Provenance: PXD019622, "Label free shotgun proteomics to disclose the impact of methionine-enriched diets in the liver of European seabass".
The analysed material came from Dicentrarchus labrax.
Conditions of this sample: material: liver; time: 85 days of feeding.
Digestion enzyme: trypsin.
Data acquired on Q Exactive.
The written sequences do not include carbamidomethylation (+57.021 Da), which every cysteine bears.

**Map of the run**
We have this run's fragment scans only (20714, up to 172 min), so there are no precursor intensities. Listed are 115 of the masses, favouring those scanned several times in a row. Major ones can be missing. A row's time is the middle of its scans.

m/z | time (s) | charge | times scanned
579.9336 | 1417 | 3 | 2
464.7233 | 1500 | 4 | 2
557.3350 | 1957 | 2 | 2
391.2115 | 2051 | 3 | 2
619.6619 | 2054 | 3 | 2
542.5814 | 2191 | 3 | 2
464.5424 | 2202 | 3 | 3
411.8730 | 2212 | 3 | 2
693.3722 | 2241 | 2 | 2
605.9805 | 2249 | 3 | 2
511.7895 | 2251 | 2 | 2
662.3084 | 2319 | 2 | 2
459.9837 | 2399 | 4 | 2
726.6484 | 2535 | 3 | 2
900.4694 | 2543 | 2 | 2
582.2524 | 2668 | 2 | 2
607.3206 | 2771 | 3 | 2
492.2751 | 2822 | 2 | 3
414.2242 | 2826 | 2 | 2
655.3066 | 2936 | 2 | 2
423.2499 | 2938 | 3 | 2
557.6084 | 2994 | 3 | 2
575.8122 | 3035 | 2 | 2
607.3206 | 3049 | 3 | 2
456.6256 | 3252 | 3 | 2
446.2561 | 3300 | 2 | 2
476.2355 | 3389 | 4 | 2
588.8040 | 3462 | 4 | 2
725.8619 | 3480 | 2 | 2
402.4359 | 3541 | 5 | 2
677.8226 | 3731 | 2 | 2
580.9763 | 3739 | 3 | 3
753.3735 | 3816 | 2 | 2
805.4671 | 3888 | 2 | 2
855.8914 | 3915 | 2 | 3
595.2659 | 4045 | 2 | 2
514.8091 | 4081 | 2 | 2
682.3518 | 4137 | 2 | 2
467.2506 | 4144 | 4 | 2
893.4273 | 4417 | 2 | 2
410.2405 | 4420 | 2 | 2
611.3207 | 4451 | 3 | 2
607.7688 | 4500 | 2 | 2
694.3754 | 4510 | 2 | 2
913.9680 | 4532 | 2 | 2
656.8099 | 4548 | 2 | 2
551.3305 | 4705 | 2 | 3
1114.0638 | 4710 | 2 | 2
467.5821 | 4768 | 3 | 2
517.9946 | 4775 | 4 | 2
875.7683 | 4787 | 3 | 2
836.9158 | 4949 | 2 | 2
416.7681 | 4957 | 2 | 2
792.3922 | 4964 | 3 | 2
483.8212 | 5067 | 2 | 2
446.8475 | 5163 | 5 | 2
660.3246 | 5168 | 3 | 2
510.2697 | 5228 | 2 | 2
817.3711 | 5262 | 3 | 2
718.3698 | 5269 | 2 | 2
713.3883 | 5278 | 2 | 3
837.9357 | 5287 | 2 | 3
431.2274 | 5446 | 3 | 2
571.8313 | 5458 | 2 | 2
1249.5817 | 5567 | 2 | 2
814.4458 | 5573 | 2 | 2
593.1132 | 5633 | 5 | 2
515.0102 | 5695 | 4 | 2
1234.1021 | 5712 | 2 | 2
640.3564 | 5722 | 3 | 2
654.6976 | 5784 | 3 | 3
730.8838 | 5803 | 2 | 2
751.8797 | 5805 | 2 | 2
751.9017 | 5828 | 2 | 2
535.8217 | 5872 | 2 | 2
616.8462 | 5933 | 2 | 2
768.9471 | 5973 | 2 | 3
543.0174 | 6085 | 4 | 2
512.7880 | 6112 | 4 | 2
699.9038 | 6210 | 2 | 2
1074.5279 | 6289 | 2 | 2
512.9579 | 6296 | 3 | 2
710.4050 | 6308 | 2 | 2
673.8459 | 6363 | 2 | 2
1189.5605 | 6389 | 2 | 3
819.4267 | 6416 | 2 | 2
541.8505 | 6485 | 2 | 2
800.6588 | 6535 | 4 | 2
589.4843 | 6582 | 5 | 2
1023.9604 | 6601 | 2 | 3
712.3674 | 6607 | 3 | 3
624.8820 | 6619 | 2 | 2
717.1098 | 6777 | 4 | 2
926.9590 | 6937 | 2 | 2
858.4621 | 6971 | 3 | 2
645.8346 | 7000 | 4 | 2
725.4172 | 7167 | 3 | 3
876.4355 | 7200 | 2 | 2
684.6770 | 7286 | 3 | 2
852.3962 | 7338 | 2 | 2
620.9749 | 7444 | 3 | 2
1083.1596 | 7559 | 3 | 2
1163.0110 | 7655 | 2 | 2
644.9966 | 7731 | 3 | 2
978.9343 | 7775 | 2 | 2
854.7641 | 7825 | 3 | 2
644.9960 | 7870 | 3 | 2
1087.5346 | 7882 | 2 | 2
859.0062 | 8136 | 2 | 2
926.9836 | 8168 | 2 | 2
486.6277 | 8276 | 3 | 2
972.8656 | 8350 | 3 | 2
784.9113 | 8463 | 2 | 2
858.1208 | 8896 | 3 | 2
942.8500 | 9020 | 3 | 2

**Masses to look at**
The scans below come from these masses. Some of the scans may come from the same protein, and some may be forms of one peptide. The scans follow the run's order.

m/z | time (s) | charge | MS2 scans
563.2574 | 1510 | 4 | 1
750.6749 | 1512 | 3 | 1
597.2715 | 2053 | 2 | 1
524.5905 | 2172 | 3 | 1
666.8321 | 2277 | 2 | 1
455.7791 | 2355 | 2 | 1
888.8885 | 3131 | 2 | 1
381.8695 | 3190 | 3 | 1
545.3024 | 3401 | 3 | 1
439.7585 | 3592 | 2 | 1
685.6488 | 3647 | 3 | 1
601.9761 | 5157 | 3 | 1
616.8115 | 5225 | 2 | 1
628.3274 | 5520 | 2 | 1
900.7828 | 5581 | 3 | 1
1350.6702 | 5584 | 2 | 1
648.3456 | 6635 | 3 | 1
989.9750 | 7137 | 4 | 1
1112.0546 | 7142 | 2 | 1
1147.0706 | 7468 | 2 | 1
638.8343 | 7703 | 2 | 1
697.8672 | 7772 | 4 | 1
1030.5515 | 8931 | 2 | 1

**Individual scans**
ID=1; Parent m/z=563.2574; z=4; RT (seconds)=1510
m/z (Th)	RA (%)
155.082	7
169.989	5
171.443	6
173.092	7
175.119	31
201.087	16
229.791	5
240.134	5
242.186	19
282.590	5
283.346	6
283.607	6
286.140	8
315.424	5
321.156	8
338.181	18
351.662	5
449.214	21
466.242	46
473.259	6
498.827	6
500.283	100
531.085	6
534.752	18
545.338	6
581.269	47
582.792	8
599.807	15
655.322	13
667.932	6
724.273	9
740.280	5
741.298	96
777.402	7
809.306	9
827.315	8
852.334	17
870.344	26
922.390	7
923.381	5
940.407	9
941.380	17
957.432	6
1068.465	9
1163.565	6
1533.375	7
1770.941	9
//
Proposed sequence: LKEAEESHGSLQAECDQYR, 99%
From: Ribosome binding protein 1a (A0A8C4DB07)
Assigned peaks: y1 +R (175.119) | y2 +Y (338.181) | y3 +Q (466.242) | y4 +D (581.269) | y5 +C (741.298) | y6 +E (870.344) | y7 +A (941.380) | y16^2 (940.407) | b2 +LK (242.186) | b10^2 (534.752) | b12^2 +LQ (655.322) | y2-17 (321.156) | y3-17 (449.214) | y5-17 (724.273) | y6-18 (852.334) | b11-18 (1163.565) | internal-EA-28 (173.092) | internal-EA (201.087)

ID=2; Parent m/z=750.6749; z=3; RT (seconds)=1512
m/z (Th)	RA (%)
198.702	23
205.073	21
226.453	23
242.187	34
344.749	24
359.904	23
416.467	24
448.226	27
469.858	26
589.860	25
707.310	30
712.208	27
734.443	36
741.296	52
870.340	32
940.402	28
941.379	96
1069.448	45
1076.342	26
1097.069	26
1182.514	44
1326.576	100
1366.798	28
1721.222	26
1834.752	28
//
Same neutral mass as scan 1, in a different charge state and at about the same time. Recurring here: that scan's b2, y5, y6, y7 and y16^2.
Proposed sequence: LKEAEESHGSLQAECDQYR, 90%
From: Ribosome binding protein 1a (A0A8C4DB07)
Assigned peaks: y5 (741.296) | y6 +E (870.340) | y7 +A (941.379) | y8 +Q (1069.448) | y9 +L (1182.514) | y11 +GS (1326.576) | y16^2 (940.402) | b2 +LK (242.187)

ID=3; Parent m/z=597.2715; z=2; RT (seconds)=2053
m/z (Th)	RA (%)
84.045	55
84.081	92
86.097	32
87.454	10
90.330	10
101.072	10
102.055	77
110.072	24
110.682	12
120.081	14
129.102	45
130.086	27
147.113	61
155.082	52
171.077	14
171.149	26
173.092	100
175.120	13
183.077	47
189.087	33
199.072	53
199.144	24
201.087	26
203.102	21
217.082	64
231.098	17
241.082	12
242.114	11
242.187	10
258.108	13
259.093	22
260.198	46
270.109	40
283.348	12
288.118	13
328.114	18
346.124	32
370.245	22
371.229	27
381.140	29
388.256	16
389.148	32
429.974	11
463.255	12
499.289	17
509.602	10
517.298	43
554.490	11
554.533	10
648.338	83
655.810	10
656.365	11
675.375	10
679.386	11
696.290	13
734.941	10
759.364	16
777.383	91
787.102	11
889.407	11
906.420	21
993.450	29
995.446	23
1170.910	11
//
Proposed sequence: EASEEMEQLK, 99%
From: Ribosome binding protein 1a (A0A8C4DB07)
Assigned peaks: y1 +K (147.113) | y2 +L (260.198) | y3 +Q (388.256) | y4 +E (517.298) | y5 +M (648.338) | y6 +E (777.383) | y7 +E (906.420) | y8 +S (993.450) | b2 +EA (201.087) | b3 +S (288.118) | y1-18 (129.102) | y1-17 (130.086) | y2-18 (242.187) | y3-18 (370.245) | y3-17 (371.229) | y4-18 (499.289) | y6-18 (759.364) | b2-18 (183.077) | b3-18 (270.109) | a1 (102.055) | a2 (173.092) | internal-SE-28 (189.087) | internal-SE-18 (199.072) | internal-SE (217.082) | internal-EE-28 (231.098) | internal-EE-18 (241.082) | internal-EQ (258.108) | internal-EE (259.093) | internal-SEE-18 (328.114) | internal-SEE (346.124) | internal-MEQ (389.148) | imm E-18 (84.045) | imm K-17 (84.081) | imm L/I (86.097) | imm Q (101.072)

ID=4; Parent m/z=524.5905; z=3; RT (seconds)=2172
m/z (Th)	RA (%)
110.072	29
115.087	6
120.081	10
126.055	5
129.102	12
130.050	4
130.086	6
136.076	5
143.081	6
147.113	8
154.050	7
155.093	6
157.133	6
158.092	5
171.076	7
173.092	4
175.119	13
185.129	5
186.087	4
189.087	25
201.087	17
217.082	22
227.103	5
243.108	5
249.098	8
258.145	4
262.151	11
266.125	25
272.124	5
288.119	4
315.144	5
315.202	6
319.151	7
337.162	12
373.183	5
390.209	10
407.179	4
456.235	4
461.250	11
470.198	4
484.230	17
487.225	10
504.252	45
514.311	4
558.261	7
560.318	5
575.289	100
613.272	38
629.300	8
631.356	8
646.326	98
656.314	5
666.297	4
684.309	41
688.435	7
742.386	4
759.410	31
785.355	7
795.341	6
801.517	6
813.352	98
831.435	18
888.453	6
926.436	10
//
Proposed sequence: HQAFEAELAANQSR, 99%
From: Spectrin alpha chain, non-erythrocytic 1 (sptan1, A0A8C4ER16)
Assigned peaks: y1 +R (175.119) | y2 +S (262.151) | y3 +Q (390.209) | y4 +N (504.252) | y5 +A (575.289) | y6 +A (646.326) | y7 +L (759.410) | y8 +E (888.453) | b2 +HQ (266.125) | b3 +A (337.162) | b4 +F (484.230) | b5 +E (613.272) | b6 +A (684.309) | b7 +E (813.352) | b7^2 (407.179) | b8 +L (926.436) | y1-17 (158.092) | y3-17 (373.183) | y4-17 (487.225) | y5-17 (558.261) | y6-17 (629.300) | y7-17 (742.386) | b2-17 (249.098) | b3-18 (319.151) | b6-18 (666.297) | b7-18 (795.341) | a4 (456.235) | a6 (656.314) | a7 (785.355) | internal-AA-28 (115.087) | internal-AA (143.081) | internal-LA-28 (157.133) | internal-EA-28 (173.092) | internal-LA (185.129) | internal-AN (186.087) | internal-EA (201.087) | internal-NQ (243.108) | imm H (110.072) | imm F (120.081)

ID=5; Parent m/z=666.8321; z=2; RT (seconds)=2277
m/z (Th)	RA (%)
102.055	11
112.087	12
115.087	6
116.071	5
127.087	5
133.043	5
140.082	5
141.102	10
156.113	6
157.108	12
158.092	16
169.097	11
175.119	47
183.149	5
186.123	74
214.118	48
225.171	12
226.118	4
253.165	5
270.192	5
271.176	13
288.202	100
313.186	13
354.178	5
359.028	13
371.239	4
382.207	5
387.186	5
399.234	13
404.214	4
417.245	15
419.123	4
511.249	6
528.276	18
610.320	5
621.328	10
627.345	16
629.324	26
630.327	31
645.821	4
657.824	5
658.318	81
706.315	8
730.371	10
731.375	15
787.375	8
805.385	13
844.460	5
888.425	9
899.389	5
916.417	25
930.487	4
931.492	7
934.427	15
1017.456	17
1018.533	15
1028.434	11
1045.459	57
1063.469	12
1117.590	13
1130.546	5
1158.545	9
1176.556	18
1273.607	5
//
Proposed sequence: RLEEVCEELR, 99%
From: Ribosome binding protein 1a (A0A8C4DB07)
Assigned peaks: y1 +R (175.119) | y2 +L (288.202) | y3 +E (417.245) | y5 +CE (706.315) | y6 +V (805.385) | y7 +E (934.427) | y8 +E (1063.469) | y9 +L (1176.556) | b2 +RL (270.192) | b3 +E (399.234) | b4 +E (528.276) | b5 +V (627.345) | b6 +C (787.375) | b7 +E (916.417) | b8 +E (1045.459) | b9 +L (1158.545) | y1-18 (157.108) | y1-17 (158.092) | y2-17 (271.176) | b2-17 (253.165) | b3-17 (382.207) | b4-17 (511.249) | b5-17 (610.320) | b7-17 (899.389) | b8-17 (1028.434) | a3 (371.239) | a7 (888.425) | a9 (1130.546) | precursor-18^2 (657.824) | precursor-17^2 (658.318) | internal-CEE (419.123) | imm E (102.055) | imm R-17 (112.087) | imm C(cam) (133.043)

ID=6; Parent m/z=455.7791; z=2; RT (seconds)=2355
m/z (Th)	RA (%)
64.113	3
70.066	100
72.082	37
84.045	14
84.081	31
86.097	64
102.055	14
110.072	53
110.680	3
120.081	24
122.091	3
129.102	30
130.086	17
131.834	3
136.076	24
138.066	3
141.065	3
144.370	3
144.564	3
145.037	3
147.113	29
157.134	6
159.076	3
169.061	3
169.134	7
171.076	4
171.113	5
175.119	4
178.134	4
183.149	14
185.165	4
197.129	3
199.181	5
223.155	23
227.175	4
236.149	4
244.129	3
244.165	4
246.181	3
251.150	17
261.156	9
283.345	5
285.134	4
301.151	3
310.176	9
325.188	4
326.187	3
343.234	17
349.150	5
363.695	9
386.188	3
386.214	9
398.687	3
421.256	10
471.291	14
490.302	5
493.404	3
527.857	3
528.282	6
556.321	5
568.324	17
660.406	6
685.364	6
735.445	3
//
Proposed sequence: HIAVFPVK, 99%
From: Eukaryotic translation initiation factor 5B (eif5b, A0A8C4DPE4)
Assigned peaks: y1 +K (147.113) | y2 +V (246.181) | y3 +P (343.234) | y4 +F (490.302) | y6 +AV (660.406) | b2 +HI (251.150) | b4 +AV (421.256) | b5 +F (568.324) | y1-18 (129.102) | y1-17 (130.086) | a2 (223.155) | internal-PV-28 (169.134) | internal-AV (171.113) | internal-PV (197.129) | imm P (70.066) | imm V (72.082) | imm K-17 (84.081) | imm L/I (86.097) | imm H (110.072) | imm F (120.081)
Apparently also in the isolation window: RTQLGEPIPINK, charge 3, m/z 455.93; its peaks: y2 (261.156) | b3 (386.214) | y4 (471.291) | b5 (556.321) | b6 (685.364)

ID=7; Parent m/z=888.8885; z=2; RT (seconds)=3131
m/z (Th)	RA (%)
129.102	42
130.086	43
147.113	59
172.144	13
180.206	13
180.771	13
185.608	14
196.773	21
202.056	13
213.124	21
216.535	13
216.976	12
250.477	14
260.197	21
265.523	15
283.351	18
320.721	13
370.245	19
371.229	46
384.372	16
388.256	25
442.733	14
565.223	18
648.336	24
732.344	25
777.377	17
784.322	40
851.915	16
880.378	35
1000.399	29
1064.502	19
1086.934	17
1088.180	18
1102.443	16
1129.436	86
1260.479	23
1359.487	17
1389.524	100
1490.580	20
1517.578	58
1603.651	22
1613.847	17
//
Compared with scan 3, the neutral mass is about 583.23 Da heavier. Shared peaks include scan 3's y1, y2, y3, y5 and y6. Shifted by that mass: scan 3's b2 to 784.322 (b7 here).
Proposed sequence: [Gln->pyro-Glu]-QSDNREASEEMEQLK, 99%
From: Ribosome binding protein 1a (A0A8C4DB07)
Assigned peaks: y1 +K (147.113) | y2 +L (260.197) | y3 +Q (388.256) | y5 +ME (648.336) | y6 +E (777.377) | y9 +ASE (1064.502) | y12^2 +NRE (732.344) | b7 (784.322) | b9 +SE (1000.399) | b10 +E (1129.436) | b10^2 (565.223) | b11 +M (1260.479) | b12 +E (1389.524) | b13 +Q (1517.578) | y1-18 (129.102) | y1-17 (130.086) | y3-18 (370.245) | y3-17 (371.229) | precursor-17^2 (880.378)

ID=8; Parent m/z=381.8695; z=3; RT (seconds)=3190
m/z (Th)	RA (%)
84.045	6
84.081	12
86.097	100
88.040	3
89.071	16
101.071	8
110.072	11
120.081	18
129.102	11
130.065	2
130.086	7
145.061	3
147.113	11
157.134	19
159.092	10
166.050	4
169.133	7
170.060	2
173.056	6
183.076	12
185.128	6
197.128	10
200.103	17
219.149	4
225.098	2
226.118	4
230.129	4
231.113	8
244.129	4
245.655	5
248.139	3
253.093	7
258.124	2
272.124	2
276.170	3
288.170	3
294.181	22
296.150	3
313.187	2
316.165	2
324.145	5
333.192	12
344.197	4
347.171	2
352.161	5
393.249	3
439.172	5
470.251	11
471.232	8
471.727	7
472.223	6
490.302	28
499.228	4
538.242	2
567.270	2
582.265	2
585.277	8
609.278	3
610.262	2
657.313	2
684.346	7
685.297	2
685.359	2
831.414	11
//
Proposed sequence: LAQFVDHWK, 99%
From: Spectrin alpha chain, non-erythrocytic 1 (sptan1, A0A8C4ER16)
Assigned peaks: y1 +K (147.113) | y2 +W (333.192) | y3 +H (470.251) | y4 +D (585.277) | y5 +V (684.346) | y6 +F (831.414) | b2 +LA (185.128) | b3 +Q (313.187) | y1-18 (129.102) | y1-17 (130.086) | y2-17 (316.165) | y4-18 (567.270) | y7-18^2 (471.232) | y7-17^2 (471.727) | a2 (157.134) | internal-AQ (200.103) | internal-DH-28 (225.098) | internal-DH (253.093) | internal-HW-28 (296.150) | internal-HW (324.145) | internal-AQF (347.171) | internal-VDH (352.161) | internal-DHW (439.172) | internal-FVDH (499.228) | internal-VDHW (538.242) | imm Q-17 (84.045) | imm K-17 (84.081) | imm L/I (86.097) | imm D (88.040) | imm Q (101.071) | imm H (110.072) | imm F (120.081) | imm W (159.092)

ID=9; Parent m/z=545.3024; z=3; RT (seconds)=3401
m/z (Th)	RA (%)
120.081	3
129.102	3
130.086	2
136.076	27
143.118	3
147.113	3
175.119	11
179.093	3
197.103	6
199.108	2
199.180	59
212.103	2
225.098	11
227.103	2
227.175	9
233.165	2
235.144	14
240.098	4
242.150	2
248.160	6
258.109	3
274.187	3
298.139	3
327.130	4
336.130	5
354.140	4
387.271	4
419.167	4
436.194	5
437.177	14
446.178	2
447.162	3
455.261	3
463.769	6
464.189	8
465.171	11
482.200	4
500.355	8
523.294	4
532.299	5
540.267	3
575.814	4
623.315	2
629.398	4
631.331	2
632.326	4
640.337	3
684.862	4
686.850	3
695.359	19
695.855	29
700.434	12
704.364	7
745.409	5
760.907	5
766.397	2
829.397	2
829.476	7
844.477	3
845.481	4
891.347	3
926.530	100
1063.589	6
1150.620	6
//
Proposed sequence: LIQESHPEAELIVR, 99%
From: Spectrin alpha chain, non-erythrocytic 1 (sptan1, A0A8C4ER16)
Assigned peaks: y1 +R (175.119) | y2 +V (274.187) | y3 +I (387.271) | y4 +L (500.355) | y5 +E (629.398) | y6 +A (700.434) | y7 +E (829.476) | y8 +P (926.530) | y8^2 (463.769) | y9 +H (1063.589) | y9^2 (532.299) | y10 +S (1150.620) | y10^2 (575.814) | y11^2 +E (640.337) | y12^2 +Q (704.364) | y13^2 +I (760.907) | b2 +LI (227.175) | y9-18^2 (523.294) | y11-18^2 (631.331) | y12-18^2 (695.359) | y12-17^2 (695.855) | a2 (199.180) | internal-SH-28 (197.103) | internal-PE-28 (199.108) | internal-SH (225.098) | internal-PE (227.103) | internal-QE-18 (240.098) | internal-IQ (242.150) | internal-QE (258.109) | internal-PEA (298.139) | internal-ESH-18 (336.130) | internal-ESH (354.140) | internal-QESH (482.200) | internal-PEAEL (540.267)

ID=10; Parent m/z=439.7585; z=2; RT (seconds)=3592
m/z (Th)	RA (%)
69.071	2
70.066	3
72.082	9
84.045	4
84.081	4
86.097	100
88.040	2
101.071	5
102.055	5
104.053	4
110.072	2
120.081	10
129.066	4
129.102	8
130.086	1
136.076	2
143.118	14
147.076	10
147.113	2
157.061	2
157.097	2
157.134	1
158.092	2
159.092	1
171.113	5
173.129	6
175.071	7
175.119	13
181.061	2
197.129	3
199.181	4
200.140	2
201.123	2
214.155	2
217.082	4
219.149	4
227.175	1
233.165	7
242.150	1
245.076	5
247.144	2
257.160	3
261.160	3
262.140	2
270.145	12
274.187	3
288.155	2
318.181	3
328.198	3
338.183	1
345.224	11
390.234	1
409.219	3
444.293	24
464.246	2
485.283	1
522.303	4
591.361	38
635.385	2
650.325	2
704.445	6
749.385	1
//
Proposed sequence: SSIFVAVR, 99%
From: Complement C3 (LOC127354389, A0A8C4HN87)
Assigned peaks: y1 +R (175.119) | y2 +V (274.187) | y3 +A (345.224) | y4 +V (444.293) | y5 +F (591.361) | y6 +I (704.445) | b2 +SS (175.071) | b3 +I (288.155) | y1-17 (158.092) | y2-17 (257.160) | y3-17 (328.198) | b2-18 (157.061) | b3-18 (270.145) | a2 (147.076) | internal-VA-28 (143.118) | internal-VA (171.113) | internal-SI-28 (173.129) | internal-SI (201.123) | internal-FV-28 (219.149) | internal-IF-28 (233.165) | internal-FV (247.144) | internal-IF (261.160) | internal-FVA (318.181) | imm V (72.082) | imm L/I (86.097) | imm F (120.081)

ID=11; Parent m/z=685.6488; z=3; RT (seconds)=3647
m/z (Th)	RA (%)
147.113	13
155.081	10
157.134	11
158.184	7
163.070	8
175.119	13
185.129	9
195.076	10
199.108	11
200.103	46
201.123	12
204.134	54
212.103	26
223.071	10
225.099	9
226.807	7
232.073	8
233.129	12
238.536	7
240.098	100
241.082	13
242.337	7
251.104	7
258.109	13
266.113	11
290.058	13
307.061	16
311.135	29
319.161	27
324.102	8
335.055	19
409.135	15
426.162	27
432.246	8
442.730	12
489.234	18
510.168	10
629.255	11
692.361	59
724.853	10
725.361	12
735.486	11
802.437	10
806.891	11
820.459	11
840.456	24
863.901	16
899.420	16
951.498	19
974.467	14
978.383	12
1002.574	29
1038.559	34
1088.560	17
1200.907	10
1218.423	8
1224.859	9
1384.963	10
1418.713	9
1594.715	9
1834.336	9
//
Proposed sequence: EQADYCLSHMKPYLDGK, 99%
From: Spectrin alpha chain, non-erythrocytic 1 (sptan1, A0A8C4ER16)
Assigned peaks: y1 +K (147.113) | y2 +G (204.134) | y3 +D (319.161) | y4 +L (432.246) | y6 +PY (692.361) | y7 +K (820.459) | y8 +M (951.498) | y9 +H (1088.560) | y12^2 +CLS (724.853) | y14^2 +DY (863.901) | y15^2 +A (899.420) | b2 +EQ (258.109) | b2-18 (240.098) | b2-17 (241.082) | b3-18 (311.135) | b4-18 (426.162) | internal-QA (200.103) | internal-LS (201.123) | internal-SH (225.099) | internal-YC (324.102) | internal-PYLD (489.234) | internal-ADYC (510.168) | y12^2 M+1 (725.361)

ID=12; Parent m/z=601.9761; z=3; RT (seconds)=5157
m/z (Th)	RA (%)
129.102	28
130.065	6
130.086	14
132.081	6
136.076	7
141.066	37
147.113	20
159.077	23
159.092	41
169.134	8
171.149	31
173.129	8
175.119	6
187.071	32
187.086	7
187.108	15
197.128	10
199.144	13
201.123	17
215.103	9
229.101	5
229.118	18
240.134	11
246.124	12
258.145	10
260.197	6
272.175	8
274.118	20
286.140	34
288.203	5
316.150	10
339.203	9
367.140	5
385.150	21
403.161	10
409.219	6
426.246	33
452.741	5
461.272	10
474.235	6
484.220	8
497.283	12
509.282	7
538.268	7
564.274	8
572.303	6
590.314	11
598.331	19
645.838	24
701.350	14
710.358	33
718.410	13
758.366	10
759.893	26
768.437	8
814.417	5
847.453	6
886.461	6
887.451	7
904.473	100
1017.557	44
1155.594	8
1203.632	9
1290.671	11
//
Proposed sequence: ADVVESWIGEKENSLK, 99%
From: Spectrin alpha chain, non-erythrocytic 1 (sptan1, A0A8C4ER16)
Assigned peaks: y1 +K (147.113) | y2 +L (260.197) | y4 +NS (461.272) | y5 +E (590.314) | y6 +K (718.410) | y7 +E (847.453) | y8 +G (904.473) | y8^2 (452.741) | y9 +I (1017.557) | y9^2 (509.282) | y10 +W (1203.632) | y11 +S (1290.671) | y11^2 (645.838) | y12^2 +E (710.358) | y13^2 +V (759.893) | b2 +AD (187.071) | b3 +V (286.140) | y1-18 (129.102) | y1-17 (130.086) | y5-18 (572.303) | y8-18 (886.461) | y8-17 (887.451) | y12-18^2 (701.350) | a2 (159.077) | a3 (258.145) | internal-VV-28 (171.149) | internal-SL-28 (173.129) | internal-DV-28 (187.108) | internal-VV (199.144) | internal-SL (201.123) | internal-DV (215.103) | internal-VE (229.118) | internal-SW-28 (246.124) | internal-SW (274.118) | internal-VES (316.150) | internal-ESW-18 (385.150) | internal-ESW (403.161) | imm W (159.092)
Apparently also in the isolation window: QHNSGANSKPVVSFIAGLTAPPGR, charge 4, m/z 602.07; its peaks: y1 (175.119) | y4 (426.246) | y5 (497.283) | y6 (598.331) | y8 (768.437)

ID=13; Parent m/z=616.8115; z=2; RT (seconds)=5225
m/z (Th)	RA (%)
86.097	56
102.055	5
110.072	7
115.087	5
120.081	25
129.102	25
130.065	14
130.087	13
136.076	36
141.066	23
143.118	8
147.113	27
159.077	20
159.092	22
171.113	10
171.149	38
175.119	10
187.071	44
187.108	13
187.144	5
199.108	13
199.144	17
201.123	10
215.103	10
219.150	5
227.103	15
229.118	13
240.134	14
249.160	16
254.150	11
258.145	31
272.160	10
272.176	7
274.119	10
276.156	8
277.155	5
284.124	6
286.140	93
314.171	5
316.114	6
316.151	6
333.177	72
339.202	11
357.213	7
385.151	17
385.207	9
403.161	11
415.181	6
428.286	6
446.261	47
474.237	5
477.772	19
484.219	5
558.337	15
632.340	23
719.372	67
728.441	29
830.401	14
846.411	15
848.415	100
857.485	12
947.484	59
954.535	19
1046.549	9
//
Against scan 12, this peptide measures about 571.30 Da lighter. Recurring here: that scan's b2, b3 and y1. Moved by the same mass: scan 12's y7 to 276.156 (y2 here), y8 to 333.177 (y3 here), y9 to 446.261 (y4 here), y10 to 632.340 (y5 here), y11 to 719.372 (y6 here).
Proposed sequence: ADVVESWIGEK, 99%
From: Spectrin alpha chain, non-erythrocytic 1 (sptan1, A0A8C4ER16)
Assigned peaks: y1 +K (147.113) | y2 +E (276.156) | y3 +G (333.177) | y4 +I (446.261) | y5 +W (632.340) | y6 +S (719.372) | y7 +E (848.415) | y8 +V (947.484) | y9 +V (1046.549) | b2 +AD (187.071) | b3 +V (286.140) | b4 +V (385.207) | y1-18 (129.102) | y1-17 (130.087) | y3-17 (316.151) | y7-18 (830.401) | a2 (159.077) | a3 (258.145) | a4 (357.213) | internal-IG-28 (143.118) | internal-IG (171.113) | internal-VV-28 (171.149) | internal-DV-28 (187.108) | internal-VV (199.144) | internal-VE-28 (201.123) | internal-DV (215.103) | internal-VE (229.118) | internal-SW (274.119) | internal-DVV (314.171) | internal-ESW-18 (385.151) | internal-ESW (403.161) | imm L/I (86.097) | imm E (102.055) | imm W (159.092)
Apparently also in the isolation window: LYPEGLAQLAR, charge 2, m/z 615.85; its peaks: y1 (175.119) | b2 (277.155) | y5 (558.337) | y7 (728.441) | y8 (857.485) | y9 (954.535)

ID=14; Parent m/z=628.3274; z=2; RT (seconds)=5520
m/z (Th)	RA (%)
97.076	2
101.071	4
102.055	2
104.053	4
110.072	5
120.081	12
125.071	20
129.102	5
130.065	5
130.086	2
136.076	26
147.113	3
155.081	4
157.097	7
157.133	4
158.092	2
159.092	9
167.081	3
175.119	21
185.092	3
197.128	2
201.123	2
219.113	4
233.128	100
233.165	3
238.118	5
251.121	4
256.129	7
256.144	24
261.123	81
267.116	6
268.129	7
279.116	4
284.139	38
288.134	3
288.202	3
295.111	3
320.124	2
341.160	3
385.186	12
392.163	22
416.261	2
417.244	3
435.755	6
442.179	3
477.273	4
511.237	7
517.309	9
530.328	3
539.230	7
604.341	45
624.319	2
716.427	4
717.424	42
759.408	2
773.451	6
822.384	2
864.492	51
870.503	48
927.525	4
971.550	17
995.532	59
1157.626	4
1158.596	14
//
Proposed sequence: PYMFISTQIR, 99%
From: GTP cyclohydrolase 1 feedback regulatory protein (gchfr, A0A8P4GHK8)
Assigned peaks: y1 +R (175.119) | y2 +I (288.202) | y3 +Q (416.261) | y4 +T (517.309) | y5 +S (604.341) | y6 +I (717.424) | y7 +F (864.492) | y8 +M (995.532) | y9 +Y (1158.596) | b2 +PY (261.123) | b3 +M (392.163) | b4 +F (539.230) | y1-17 (158.092) | b7-18 (822.384) | a2 (233.128) | a4 (511.237) | internal-IS (201.123) | internal-MF-28 (251.121) | internal-YM-28 (267.116) | internal-MF (279.116) | internal-YM (295.111) | internal-YMF (442.179) | imm Q (101.071) | imm M (104.053) | imm F (120.081) | imm Y (136.076)

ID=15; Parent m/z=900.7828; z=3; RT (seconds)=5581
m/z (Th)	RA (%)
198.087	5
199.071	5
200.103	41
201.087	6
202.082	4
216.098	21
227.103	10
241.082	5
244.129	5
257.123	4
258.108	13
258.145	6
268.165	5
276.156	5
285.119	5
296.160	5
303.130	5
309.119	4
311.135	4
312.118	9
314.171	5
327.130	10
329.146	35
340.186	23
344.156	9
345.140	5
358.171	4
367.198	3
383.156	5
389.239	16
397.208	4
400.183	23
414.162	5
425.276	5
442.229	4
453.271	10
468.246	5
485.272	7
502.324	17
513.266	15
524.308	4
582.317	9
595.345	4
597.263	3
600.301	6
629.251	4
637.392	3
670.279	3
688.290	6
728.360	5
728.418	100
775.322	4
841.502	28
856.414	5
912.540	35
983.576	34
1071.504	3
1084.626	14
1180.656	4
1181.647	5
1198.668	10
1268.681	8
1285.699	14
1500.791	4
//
Proposed sequence: AQEALSQQSQESQSNTAALPELLEK, 99%
From: Ribosome binding protein 1a (A0A8C4DB07)
Assigned peaks: y2 +EK (276.156) | y3 +L (389.239) | y4 +L (502.324) | y6 +PE (728.418) | y7 +L (841.502) | y8 +A (912.540) | y9 +A (983.576) | y10 +T (1084.626) | y11 +N (1198.668) | y12 +S (1285.699) | y14 +SQ (1500.791) | b2 +AQ (200.103) | b3 +E (329.146) | b4 +A (400.183) | b5 +L (513.266) | b6 +S (600.301) | b7 +Q (728.360) | b8 +Q (856.414) | b10 +SQ (1071.504) | y2-18 (258.145) | y11-18 (1180.656) | y11-17 (1181.647) | y12-17 (1268.681) | b3-18 (311.135) | b3-17 (312.118) | b4-17 (383.156) | a5 (485.272) | internal-SQ-18 (198.087) | internal-EA (201.087) | internal-SN (202.082) | internal-SQ (216.098) | internal-PE (227.103) | internal-TAA (244.129) | internal-QQ (257.123) | internal-QE (258.108) | internal-SQS-18 (285.119) | internal-EAL-18 (296.160) | internal-SQS (303.130) | internal-EAL (314.171) | internal-SQE-18 (327.130) | internal-LPE (340.186) | internal-SQQ (344.156) | internal-SQE (345.140) | internal-NTAA (358.171) | internal-QEAL (442.229) | internal-LPEL (453.271) | internal-PELLE (582.317)

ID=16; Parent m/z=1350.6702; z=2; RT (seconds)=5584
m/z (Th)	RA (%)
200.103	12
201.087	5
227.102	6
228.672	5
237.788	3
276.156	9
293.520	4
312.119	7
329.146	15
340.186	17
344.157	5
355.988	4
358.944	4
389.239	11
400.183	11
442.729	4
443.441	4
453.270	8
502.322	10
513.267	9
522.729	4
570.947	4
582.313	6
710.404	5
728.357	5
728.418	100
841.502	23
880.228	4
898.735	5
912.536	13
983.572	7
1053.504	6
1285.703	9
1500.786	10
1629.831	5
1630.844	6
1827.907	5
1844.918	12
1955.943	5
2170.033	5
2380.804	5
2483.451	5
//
The same neutral mass as scan 15, in a different charge state and at about the same time. Recurring here: that scan's y3, y4, y6, y7, y8, y9, y12 and y14.
Proposed sequence: AQEALSQQSQESQSNTAALPELLEK, 99%
From: Ribosome binding protein 1a (A0A8C4DB07)
Assigned peaks: y2 +EK (276.156) | y3 +L (389.239) | y4 +L (502.322) | y6 +PE (728.418) | y7 +L (841.502) | y8 +A (912.536) | y9 +A (983.572) | y12 +SNT (1285.703) | y14 +SQ (1500.786) | y15 +E (1629.831) | y17 +SQ (1844.918) | b2 +AQ (200.103) | b3 +E (329.146) | b4 +A (400.183) | b5 +L (513.267) | b7 +SQ (728.357) | y6-18 (710.404) | y17-17 (1827.907) | y18-17 (1955.943) | b3-17 (312.119) | b10-18 (1053.504) | internal-EA (201.087) | internal-PE (227.102) | internal-LPE (340.186) | internal-SQQ (344.157) | internal-LPEL (453.270) | internal-PELLE (582.313) | y15 M+1 (1630.844)

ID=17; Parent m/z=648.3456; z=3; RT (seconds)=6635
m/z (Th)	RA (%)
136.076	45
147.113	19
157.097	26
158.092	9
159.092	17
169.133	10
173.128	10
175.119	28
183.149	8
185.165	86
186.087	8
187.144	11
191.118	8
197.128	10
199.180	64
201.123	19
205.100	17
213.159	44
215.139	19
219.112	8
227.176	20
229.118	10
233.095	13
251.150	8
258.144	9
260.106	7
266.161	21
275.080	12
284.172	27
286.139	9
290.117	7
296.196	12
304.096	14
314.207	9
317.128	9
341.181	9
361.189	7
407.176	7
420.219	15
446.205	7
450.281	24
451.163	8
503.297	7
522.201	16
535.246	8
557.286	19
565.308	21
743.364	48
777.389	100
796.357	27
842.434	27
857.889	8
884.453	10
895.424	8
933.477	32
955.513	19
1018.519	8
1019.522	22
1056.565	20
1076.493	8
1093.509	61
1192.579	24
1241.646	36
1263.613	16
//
Proposed sequence: VLTMTGVGQTLVWCIHK, 99%
From: GTP cyclohydrolase 1 feedback regulatory protein (gchfr, A0A8P4GHK8)
Assigned peaks: y1 +K (147.113) | y2 +H (284.172) | y4 +CI (557.286) | y5 +W (743.364) | y6 +V (842.434) | y7 +L (955.513) | y8 +T (1056.565) | y10 +GQ (1241.646) | b2 +VL (213.159) | b3 +T (314.207) | y2-18 (266.161) | b3-18 (296.196) | a2 (185.165) | internal-TGV (258.144) | internal-MTG (290.117) | imm W (159.092)
Apparently also in the isolation window: ILDGMFAVCGVPDDKFR, charge 3, m/z 647.32; its peaks: y1 (175.119) | b2 (227.176) | y3 (450.281) | y4 (565.308) | y6 (777.389) | y8 (933.477) | y9 (1093.509) | y10 (1192.579) | y11 (1263.613)

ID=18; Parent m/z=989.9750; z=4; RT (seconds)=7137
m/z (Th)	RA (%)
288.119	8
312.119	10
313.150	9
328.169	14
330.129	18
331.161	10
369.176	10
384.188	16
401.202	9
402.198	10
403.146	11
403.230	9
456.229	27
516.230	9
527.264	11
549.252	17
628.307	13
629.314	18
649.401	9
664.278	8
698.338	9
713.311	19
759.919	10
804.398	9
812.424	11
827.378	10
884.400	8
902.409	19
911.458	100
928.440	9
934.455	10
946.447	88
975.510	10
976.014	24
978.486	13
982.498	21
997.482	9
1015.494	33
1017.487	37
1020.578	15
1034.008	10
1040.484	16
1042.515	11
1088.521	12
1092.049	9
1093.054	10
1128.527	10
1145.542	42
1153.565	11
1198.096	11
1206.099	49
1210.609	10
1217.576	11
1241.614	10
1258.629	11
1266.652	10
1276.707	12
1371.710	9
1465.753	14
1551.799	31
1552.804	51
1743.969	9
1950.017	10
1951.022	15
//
Proposed sequence: VASELESEGLMAEEAPMVQAQQQELLGAAPGKDEADSK, 90%
From: Spectrin alpha chain, non-erythrocytic 1 (sptan1, A0A8C4ER16)
Assigned peaks: y5 (549.252) | y6 +D (664.278) | y9 +PGK (946.447) | y10 +A (1017.487) | y11 +A (1088.521) | y12 +G (1145.542) | y13 +L (1258.629) | y14 +L (1371.710) | y19^2 (978.486) | y20^2 +Q (1042.515) | y21^2 +V (1092.049) | y23^2 +PM (1206.099) | y23^3 (804.398) | y24^2 +A (1241.614) | b6 (629.314) | b9 +SEG (902.409) | b10 +L (1015.494) | b12 +MA (1217.576) | y3-18 (331.161) | y4-18 (402.198) | y9-18 (928.440) | y18-17^2 (934.455) | y20-17^2 (1034.008) | b4-18 (369.176) | b7-18 (698.338) | b8-18 (827.378) | b9-18 (884.400) | b10-18 (997.482) | b11-18 (1128.527) | internal-ASE (288.119) | internal-AEE-18 (312.119) | internal-PMV (328.169) | internal-AEE (330.129) | internal-ASEL (401.202) | internal-ESEG (403.146) | internal-PMVQ (456.229) | internal-PMVQA (527.264)

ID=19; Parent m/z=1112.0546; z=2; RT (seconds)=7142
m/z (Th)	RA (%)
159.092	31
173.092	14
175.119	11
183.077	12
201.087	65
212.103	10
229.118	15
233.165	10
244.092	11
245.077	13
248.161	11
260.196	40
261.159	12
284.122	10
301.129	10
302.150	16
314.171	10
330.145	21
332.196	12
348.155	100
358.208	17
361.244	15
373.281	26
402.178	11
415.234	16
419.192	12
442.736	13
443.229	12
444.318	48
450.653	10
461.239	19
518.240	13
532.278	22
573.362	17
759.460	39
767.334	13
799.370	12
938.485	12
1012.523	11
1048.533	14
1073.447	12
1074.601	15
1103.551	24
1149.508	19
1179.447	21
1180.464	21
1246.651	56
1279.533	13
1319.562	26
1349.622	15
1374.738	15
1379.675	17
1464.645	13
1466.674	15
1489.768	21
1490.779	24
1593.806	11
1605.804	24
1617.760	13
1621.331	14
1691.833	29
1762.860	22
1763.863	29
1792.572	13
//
Proposed sequence: EAFLASDDKGDSLDSVEALIK, 99%
From: Spectrin alpha chain, non-erythrocytic 1 (sptan1, A0A8C4ER16)
Assigned peaks: y2 +IK (260.196) | y3 +L (373.281) | y4 +A (444.318) | y5 +E (573.362) | y7 +SV (759.460) | y10 +SLD (1074.601) | y12 +GD (1246.651) | y13 +K (1374.738) | y14 +D (1489.768) | y16 +SD (1691.833) | y17 +A (1762.860) | y18^2 +L (938.485) | b2 +EA (201.087) | b3 +F (348.155) | b4 +L (461.239) | b5 +A (532.278) | b11 (1149.508) | b13 +SL (1349.622) | b14 +D (1464.645) | b2-18 (183.077) | b3-18 (330.145) | b4-18 (443.229) | b15-18^2 (767.334) | a2 (173.092) | internal-LD (229.118) | internal-FL-28 (233.165) | internal-FL (261.159) | internal-EAL (314.171) | internal-AFL (332.196) | y14 M+1 (1490.779) | y17 M+1 (1763.863)

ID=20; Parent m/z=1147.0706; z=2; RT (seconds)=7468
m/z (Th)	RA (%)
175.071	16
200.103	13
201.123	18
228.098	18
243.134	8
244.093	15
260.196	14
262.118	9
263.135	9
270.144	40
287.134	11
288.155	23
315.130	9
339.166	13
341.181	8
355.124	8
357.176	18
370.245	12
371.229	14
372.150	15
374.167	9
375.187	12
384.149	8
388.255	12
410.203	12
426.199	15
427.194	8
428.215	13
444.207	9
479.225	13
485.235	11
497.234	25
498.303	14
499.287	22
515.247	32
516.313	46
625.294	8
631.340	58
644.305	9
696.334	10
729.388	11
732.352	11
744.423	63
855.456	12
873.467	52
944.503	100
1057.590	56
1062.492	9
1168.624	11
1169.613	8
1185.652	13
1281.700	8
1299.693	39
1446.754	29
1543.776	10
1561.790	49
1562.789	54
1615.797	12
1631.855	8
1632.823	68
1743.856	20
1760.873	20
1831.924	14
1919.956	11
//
Proposed sequence: SSLSSAQADFNQLAELDQQIK, 99%
From: Spectrin alpha chain, non-erythrocytic 1 (sptan1, A0A8C4ER16)
Assigned peaks: y2 +IK (260.196) | y3 +Q (388.255) | y4 +Q (516.313) | y5 +D (631.340) | y6 +L (744.423) | y7 +E (873.467) | y8 +A (944.503) | y9 +L (1057.590) | y10 +Q (1185.652) | y11 +N (1299.693) | y12 +F (1446.754) | y13 +D (1561.790) | y14 +A (1632.823) | y15 +Q (1760.873) | y16 +A (1831.924) | b2 +SS (175.071) | b3 +L (288.155) | b4 +S (375.187) | b8 (732.352) | y3-18 (370.245) | y3-17 (371.229) | y4-18 (498.303) | y4-17 (499.287) | y7-18 (855.456) | y10-17 (1168.624) | y13-18 (1543.776) | y14-17 (1615.797) | y15-17 (1743.856) | b3-18 (270.144) | b4-18 (357.176) | b5-18 (444.207) | b6-18 (515.247) | internal-AQ (200.103) | internal-SL (201.123) | internal-EL (243.134) | internal-DQ (244.093) | internal-FN (262.118) | internal-SAQ (287.134) | internal-QAD (315.130) | internal-DQQ (372.150) | internal-SSAQ (374.167) | internal-LDQQ (485.235) | y13 M+1 (1562.789)

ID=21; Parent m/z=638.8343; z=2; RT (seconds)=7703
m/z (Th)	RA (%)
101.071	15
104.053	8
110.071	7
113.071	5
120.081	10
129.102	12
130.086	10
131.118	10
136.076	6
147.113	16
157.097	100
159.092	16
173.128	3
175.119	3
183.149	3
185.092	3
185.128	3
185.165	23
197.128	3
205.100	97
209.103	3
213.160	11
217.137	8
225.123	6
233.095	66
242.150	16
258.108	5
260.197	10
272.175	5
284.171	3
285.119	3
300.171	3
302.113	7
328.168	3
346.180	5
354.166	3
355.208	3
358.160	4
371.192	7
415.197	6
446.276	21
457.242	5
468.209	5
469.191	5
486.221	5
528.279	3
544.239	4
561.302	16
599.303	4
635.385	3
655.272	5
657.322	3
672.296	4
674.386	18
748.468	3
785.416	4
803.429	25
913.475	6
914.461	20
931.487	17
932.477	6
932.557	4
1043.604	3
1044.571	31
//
Proposed sequence: TMLQELDWLK, 99%
From: protein O-GlcNAcase (ogal, A0A8C4NZR4)
Assigned peaks: y1 +K (147.113) | y2 +L (260.197) | y3 +W (446.276) | y4 +D (561.302) | y5 +L (674.386) | y6 +E (803.429) | y7 +Q (931.487) | y8 +L (1044.571) | b2 +TM (233.095) | b3 +L (346.180) | y1-18 (129.102) | y1-17 (130.086) | y6-18 (785.416) | y7-18 (913.475) | y7-17 (914.461) | y7-18^2 (457.242) | b3-18 (328.168) | a2 (205.100) | internal-LQ (242.150) | internal-QE (258.108) | internal-WL-28 (272.175) | internal-WL (300.171) | internal-DW (302.113) | internal-ELD (358.160) | internal-LQE (371.192) | internal-LDW (415.197) | internal-QELD (486.221) | internal-LDWL (528.279) | internal-ELDW (544.239) | imm Q (101.071) | imm M (104.053) | imm W (159.092)

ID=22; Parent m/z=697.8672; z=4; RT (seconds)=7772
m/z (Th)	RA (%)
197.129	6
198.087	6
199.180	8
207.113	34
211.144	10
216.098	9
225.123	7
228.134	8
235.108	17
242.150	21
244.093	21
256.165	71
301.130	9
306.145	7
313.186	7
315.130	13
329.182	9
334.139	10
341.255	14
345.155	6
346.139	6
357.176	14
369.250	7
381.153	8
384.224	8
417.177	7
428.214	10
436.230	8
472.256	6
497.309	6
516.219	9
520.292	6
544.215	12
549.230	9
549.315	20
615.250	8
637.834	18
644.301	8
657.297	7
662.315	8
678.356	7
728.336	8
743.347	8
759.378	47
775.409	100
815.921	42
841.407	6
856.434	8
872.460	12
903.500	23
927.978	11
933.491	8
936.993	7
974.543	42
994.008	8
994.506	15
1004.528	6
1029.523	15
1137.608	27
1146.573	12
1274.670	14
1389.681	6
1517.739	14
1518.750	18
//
Proposed sequence: IAALQSFADQLIGADHYAKPEIFNR, 99%
From: Spectrin alpha chain, non-erythrocytic 1 (sptan1, A0A8C4ER16)
Assigned peaks: y3 +FNR (436.230) | y4 +I (549.315) | y5 +E (678.356) | y6 +P (775.409) | y7 +K (903.500) | y8 +A (974.543) | y9 +Y (1137.608) | y10 +H (1274.670) | y10^2 (637.834) | y11 +D (1389.681) | y13 +GA (1517.739) | y13^2 (759.378) | y14^2 +I (815.921) | y15^2 +L (872.460) | y17^2 +DQ (994.008) | y18^2 +A (1029.523) | y20^2 +SF (1146.573) | b3 +IAA (256.165) | b4 +L (369.250) | b5 +Q (497.309) | y16-17^2 (927.978) | a4 (341.255) | internal-QS-18 (198.087) | internal-SF-28 (207.113) | internal-QS (216.098) | internal-SF (235.108) | internal-LQ (242.150) | internal-DQ (244.093) | internal-HY (301.130) | internal-SFA (306.145) | internal-ALQ (313.186) | internal-ADQ (315.130) | internal-LQS (329.182) | internal-FAD (334.139) | internal-DQL (357.176) | internal-GADH (381.153) | internal-AALQ (384.224) | internal-ADQL (428.214) | y17^2 M+1 (994.506) | y13 M+1 (1518.750)

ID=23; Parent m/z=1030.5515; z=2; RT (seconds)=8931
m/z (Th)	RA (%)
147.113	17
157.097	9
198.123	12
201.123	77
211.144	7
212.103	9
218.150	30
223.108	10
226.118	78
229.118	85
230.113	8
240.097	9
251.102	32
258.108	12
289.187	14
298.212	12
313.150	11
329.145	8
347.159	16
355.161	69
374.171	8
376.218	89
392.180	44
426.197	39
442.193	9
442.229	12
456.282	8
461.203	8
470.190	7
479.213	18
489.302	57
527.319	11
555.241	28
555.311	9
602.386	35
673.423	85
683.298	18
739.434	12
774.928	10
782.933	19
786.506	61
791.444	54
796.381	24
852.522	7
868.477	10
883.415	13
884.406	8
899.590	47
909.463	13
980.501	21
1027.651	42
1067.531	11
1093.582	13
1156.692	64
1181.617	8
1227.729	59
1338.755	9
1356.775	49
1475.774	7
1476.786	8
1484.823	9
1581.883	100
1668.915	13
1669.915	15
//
Proposed sequence: DLYSPQEAEQLIALISAAK, 99%
From: protein O-GlcNAcase (ogal, A0A8C4NZR4)
Assigned peaks: y1 +K (147.113) | y2 +A (218.150) | y3 +A (289.187) | y4 +S (376.218) | y5 +I (489.302) | y6 +L (602.386) | y7 +A (673.423) | y8 +I (786.506) | y9 +L (899.590) | y10 +Q (1027.651) | y11 +E (1156.692) | y12 +A (1227.729) | y13 +E (1356.775) | y14 +Q (1484.823) | y15 +P (1581.883) | y15^2 (791.444) | y16 +S (1668.915) | b2 +DL (229.118) | b3 +Y (392.180) | b4 +S (479.213) | y13-18 (1338.755) | y15-17^2 (782.933) | b3-18 (374.171) | b4-18 (461.203) | a2 (201.123) | internal-PQ-28 (198.123) | internal-SAA-18 (212.103) | internal-YS-28 (223.108) | internal-PQ (226.118) | internal-SAA (230.113) | internal-QE-18 (240.097) | internal-YS (251.102) | internal-QE (258.108) | internal-LIA (298.212) | internal-SPQ (313.150) | internal-QEA (329.145) | internal-PQE (355.161) | internal-PQEA (426.197) | internal-SPQE (442.193) | internal-AEQL (442.229) | internal-PQEAE (555.241) | internal-PQEAEQ (683.298) | y16 M+1 (1669.915)

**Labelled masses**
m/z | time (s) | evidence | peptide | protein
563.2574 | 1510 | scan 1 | LKEAEESHGSLQAECDQYR | Ribosome binding protein 1a (A0A8C4DB07)
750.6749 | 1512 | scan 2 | LKEAEESHGSLQAECDQYR | Ribosome binding protein 1a (A0A8C4DB07)
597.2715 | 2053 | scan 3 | EASEEMEQLK | Ribosome binding protein 1a (A0A8C4DB07)
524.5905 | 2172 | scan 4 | HQAFEAELAANQSR | sptan1
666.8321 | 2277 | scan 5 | RLEEVCEELR | Ribosome binding protein 1a (A0A8C4DB07)
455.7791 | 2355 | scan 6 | HIAVFPVK | eif5b
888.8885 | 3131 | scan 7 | [Gln->pyro-Glu]-QSDNREASEEMEQLK | Ribosome binding protein 1a (A0A8C4DB07)
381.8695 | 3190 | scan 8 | LAQFVDHWK | sptan1
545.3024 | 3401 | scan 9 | LIQESHPEAELIVR | sptan1
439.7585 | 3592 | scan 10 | SSIFVAVR | Complement C3 (A0A8C4HN87)
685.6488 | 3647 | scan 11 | EQADYCLSHMKPYLDGK | sptan1
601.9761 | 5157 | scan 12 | ADVVESWIGEKENSLK | sptan1
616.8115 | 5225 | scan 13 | ADVVESWIGEK | sptan1
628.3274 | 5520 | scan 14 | PYMFISTQIR | gchfr
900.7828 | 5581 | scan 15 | AQEALSQQSQESQSNTAALPELLEK | Ribosome binding protein 1a (A0A8C4DB07)
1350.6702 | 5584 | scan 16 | AQEALSQQSQESQSNTAALPELLEK | Ribosome binding protein 1a (A0A8C4DB07)
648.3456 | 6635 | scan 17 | VLTMTGVGQTLVWCIHK | gchfr
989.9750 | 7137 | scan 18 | VASELESEGLMAEEAPMVQAQQQELLGAAPGKDEADSK | sptan1
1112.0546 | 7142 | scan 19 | EAFLASDDKGDSLDSVEALIK | sptan1
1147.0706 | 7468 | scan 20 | SSLSSAQADFNQLAELDQQIK | sptan1
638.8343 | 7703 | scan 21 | TMLQELDWLK | ogal
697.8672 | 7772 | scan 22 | IAALQSFADQLIGADHYAKPEIFNR | sptan1
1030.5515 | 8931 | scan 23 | DLYSPQEAEQLIALISAAK | ogal

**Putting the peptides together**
- Scans 1, 2, 3, 5, 7, 15 and 16: 5 peptides of Ribosome binding protein 1a (A0A8C4DB07). These scans cover residues 597-606, 850-893 and 962-976 of its 1160 residues.
- Scans 4, 8, 9, 11, 12, 13, 18, 19, 20 and 22: 10 peptides of Spectrin alpha chain, non-erythrocytic 1 (sptan1, A0A8C4ER16). These scans cover residues 215-228, 614-627, 1152-1189, 1467-1487, 1503-1527, 1852-1860, 1992-2007, 2145-2165 and 2443-2459 of its 2479 residues.
- Scans 14 and 17: 2 peptides of GTP cyclohydrolase 1 feedback regulatory protein (gchfr, A0A8P4GHK8). These scans cover residues 2-11 and 67-83 of its 86 residues.
- Scans 21 and 23: 2 peptides of protein O-GlcNAcase (ogal, A0A8C4NZR4). These scans cover residues 67-85 and 397-406 of its 694 residues.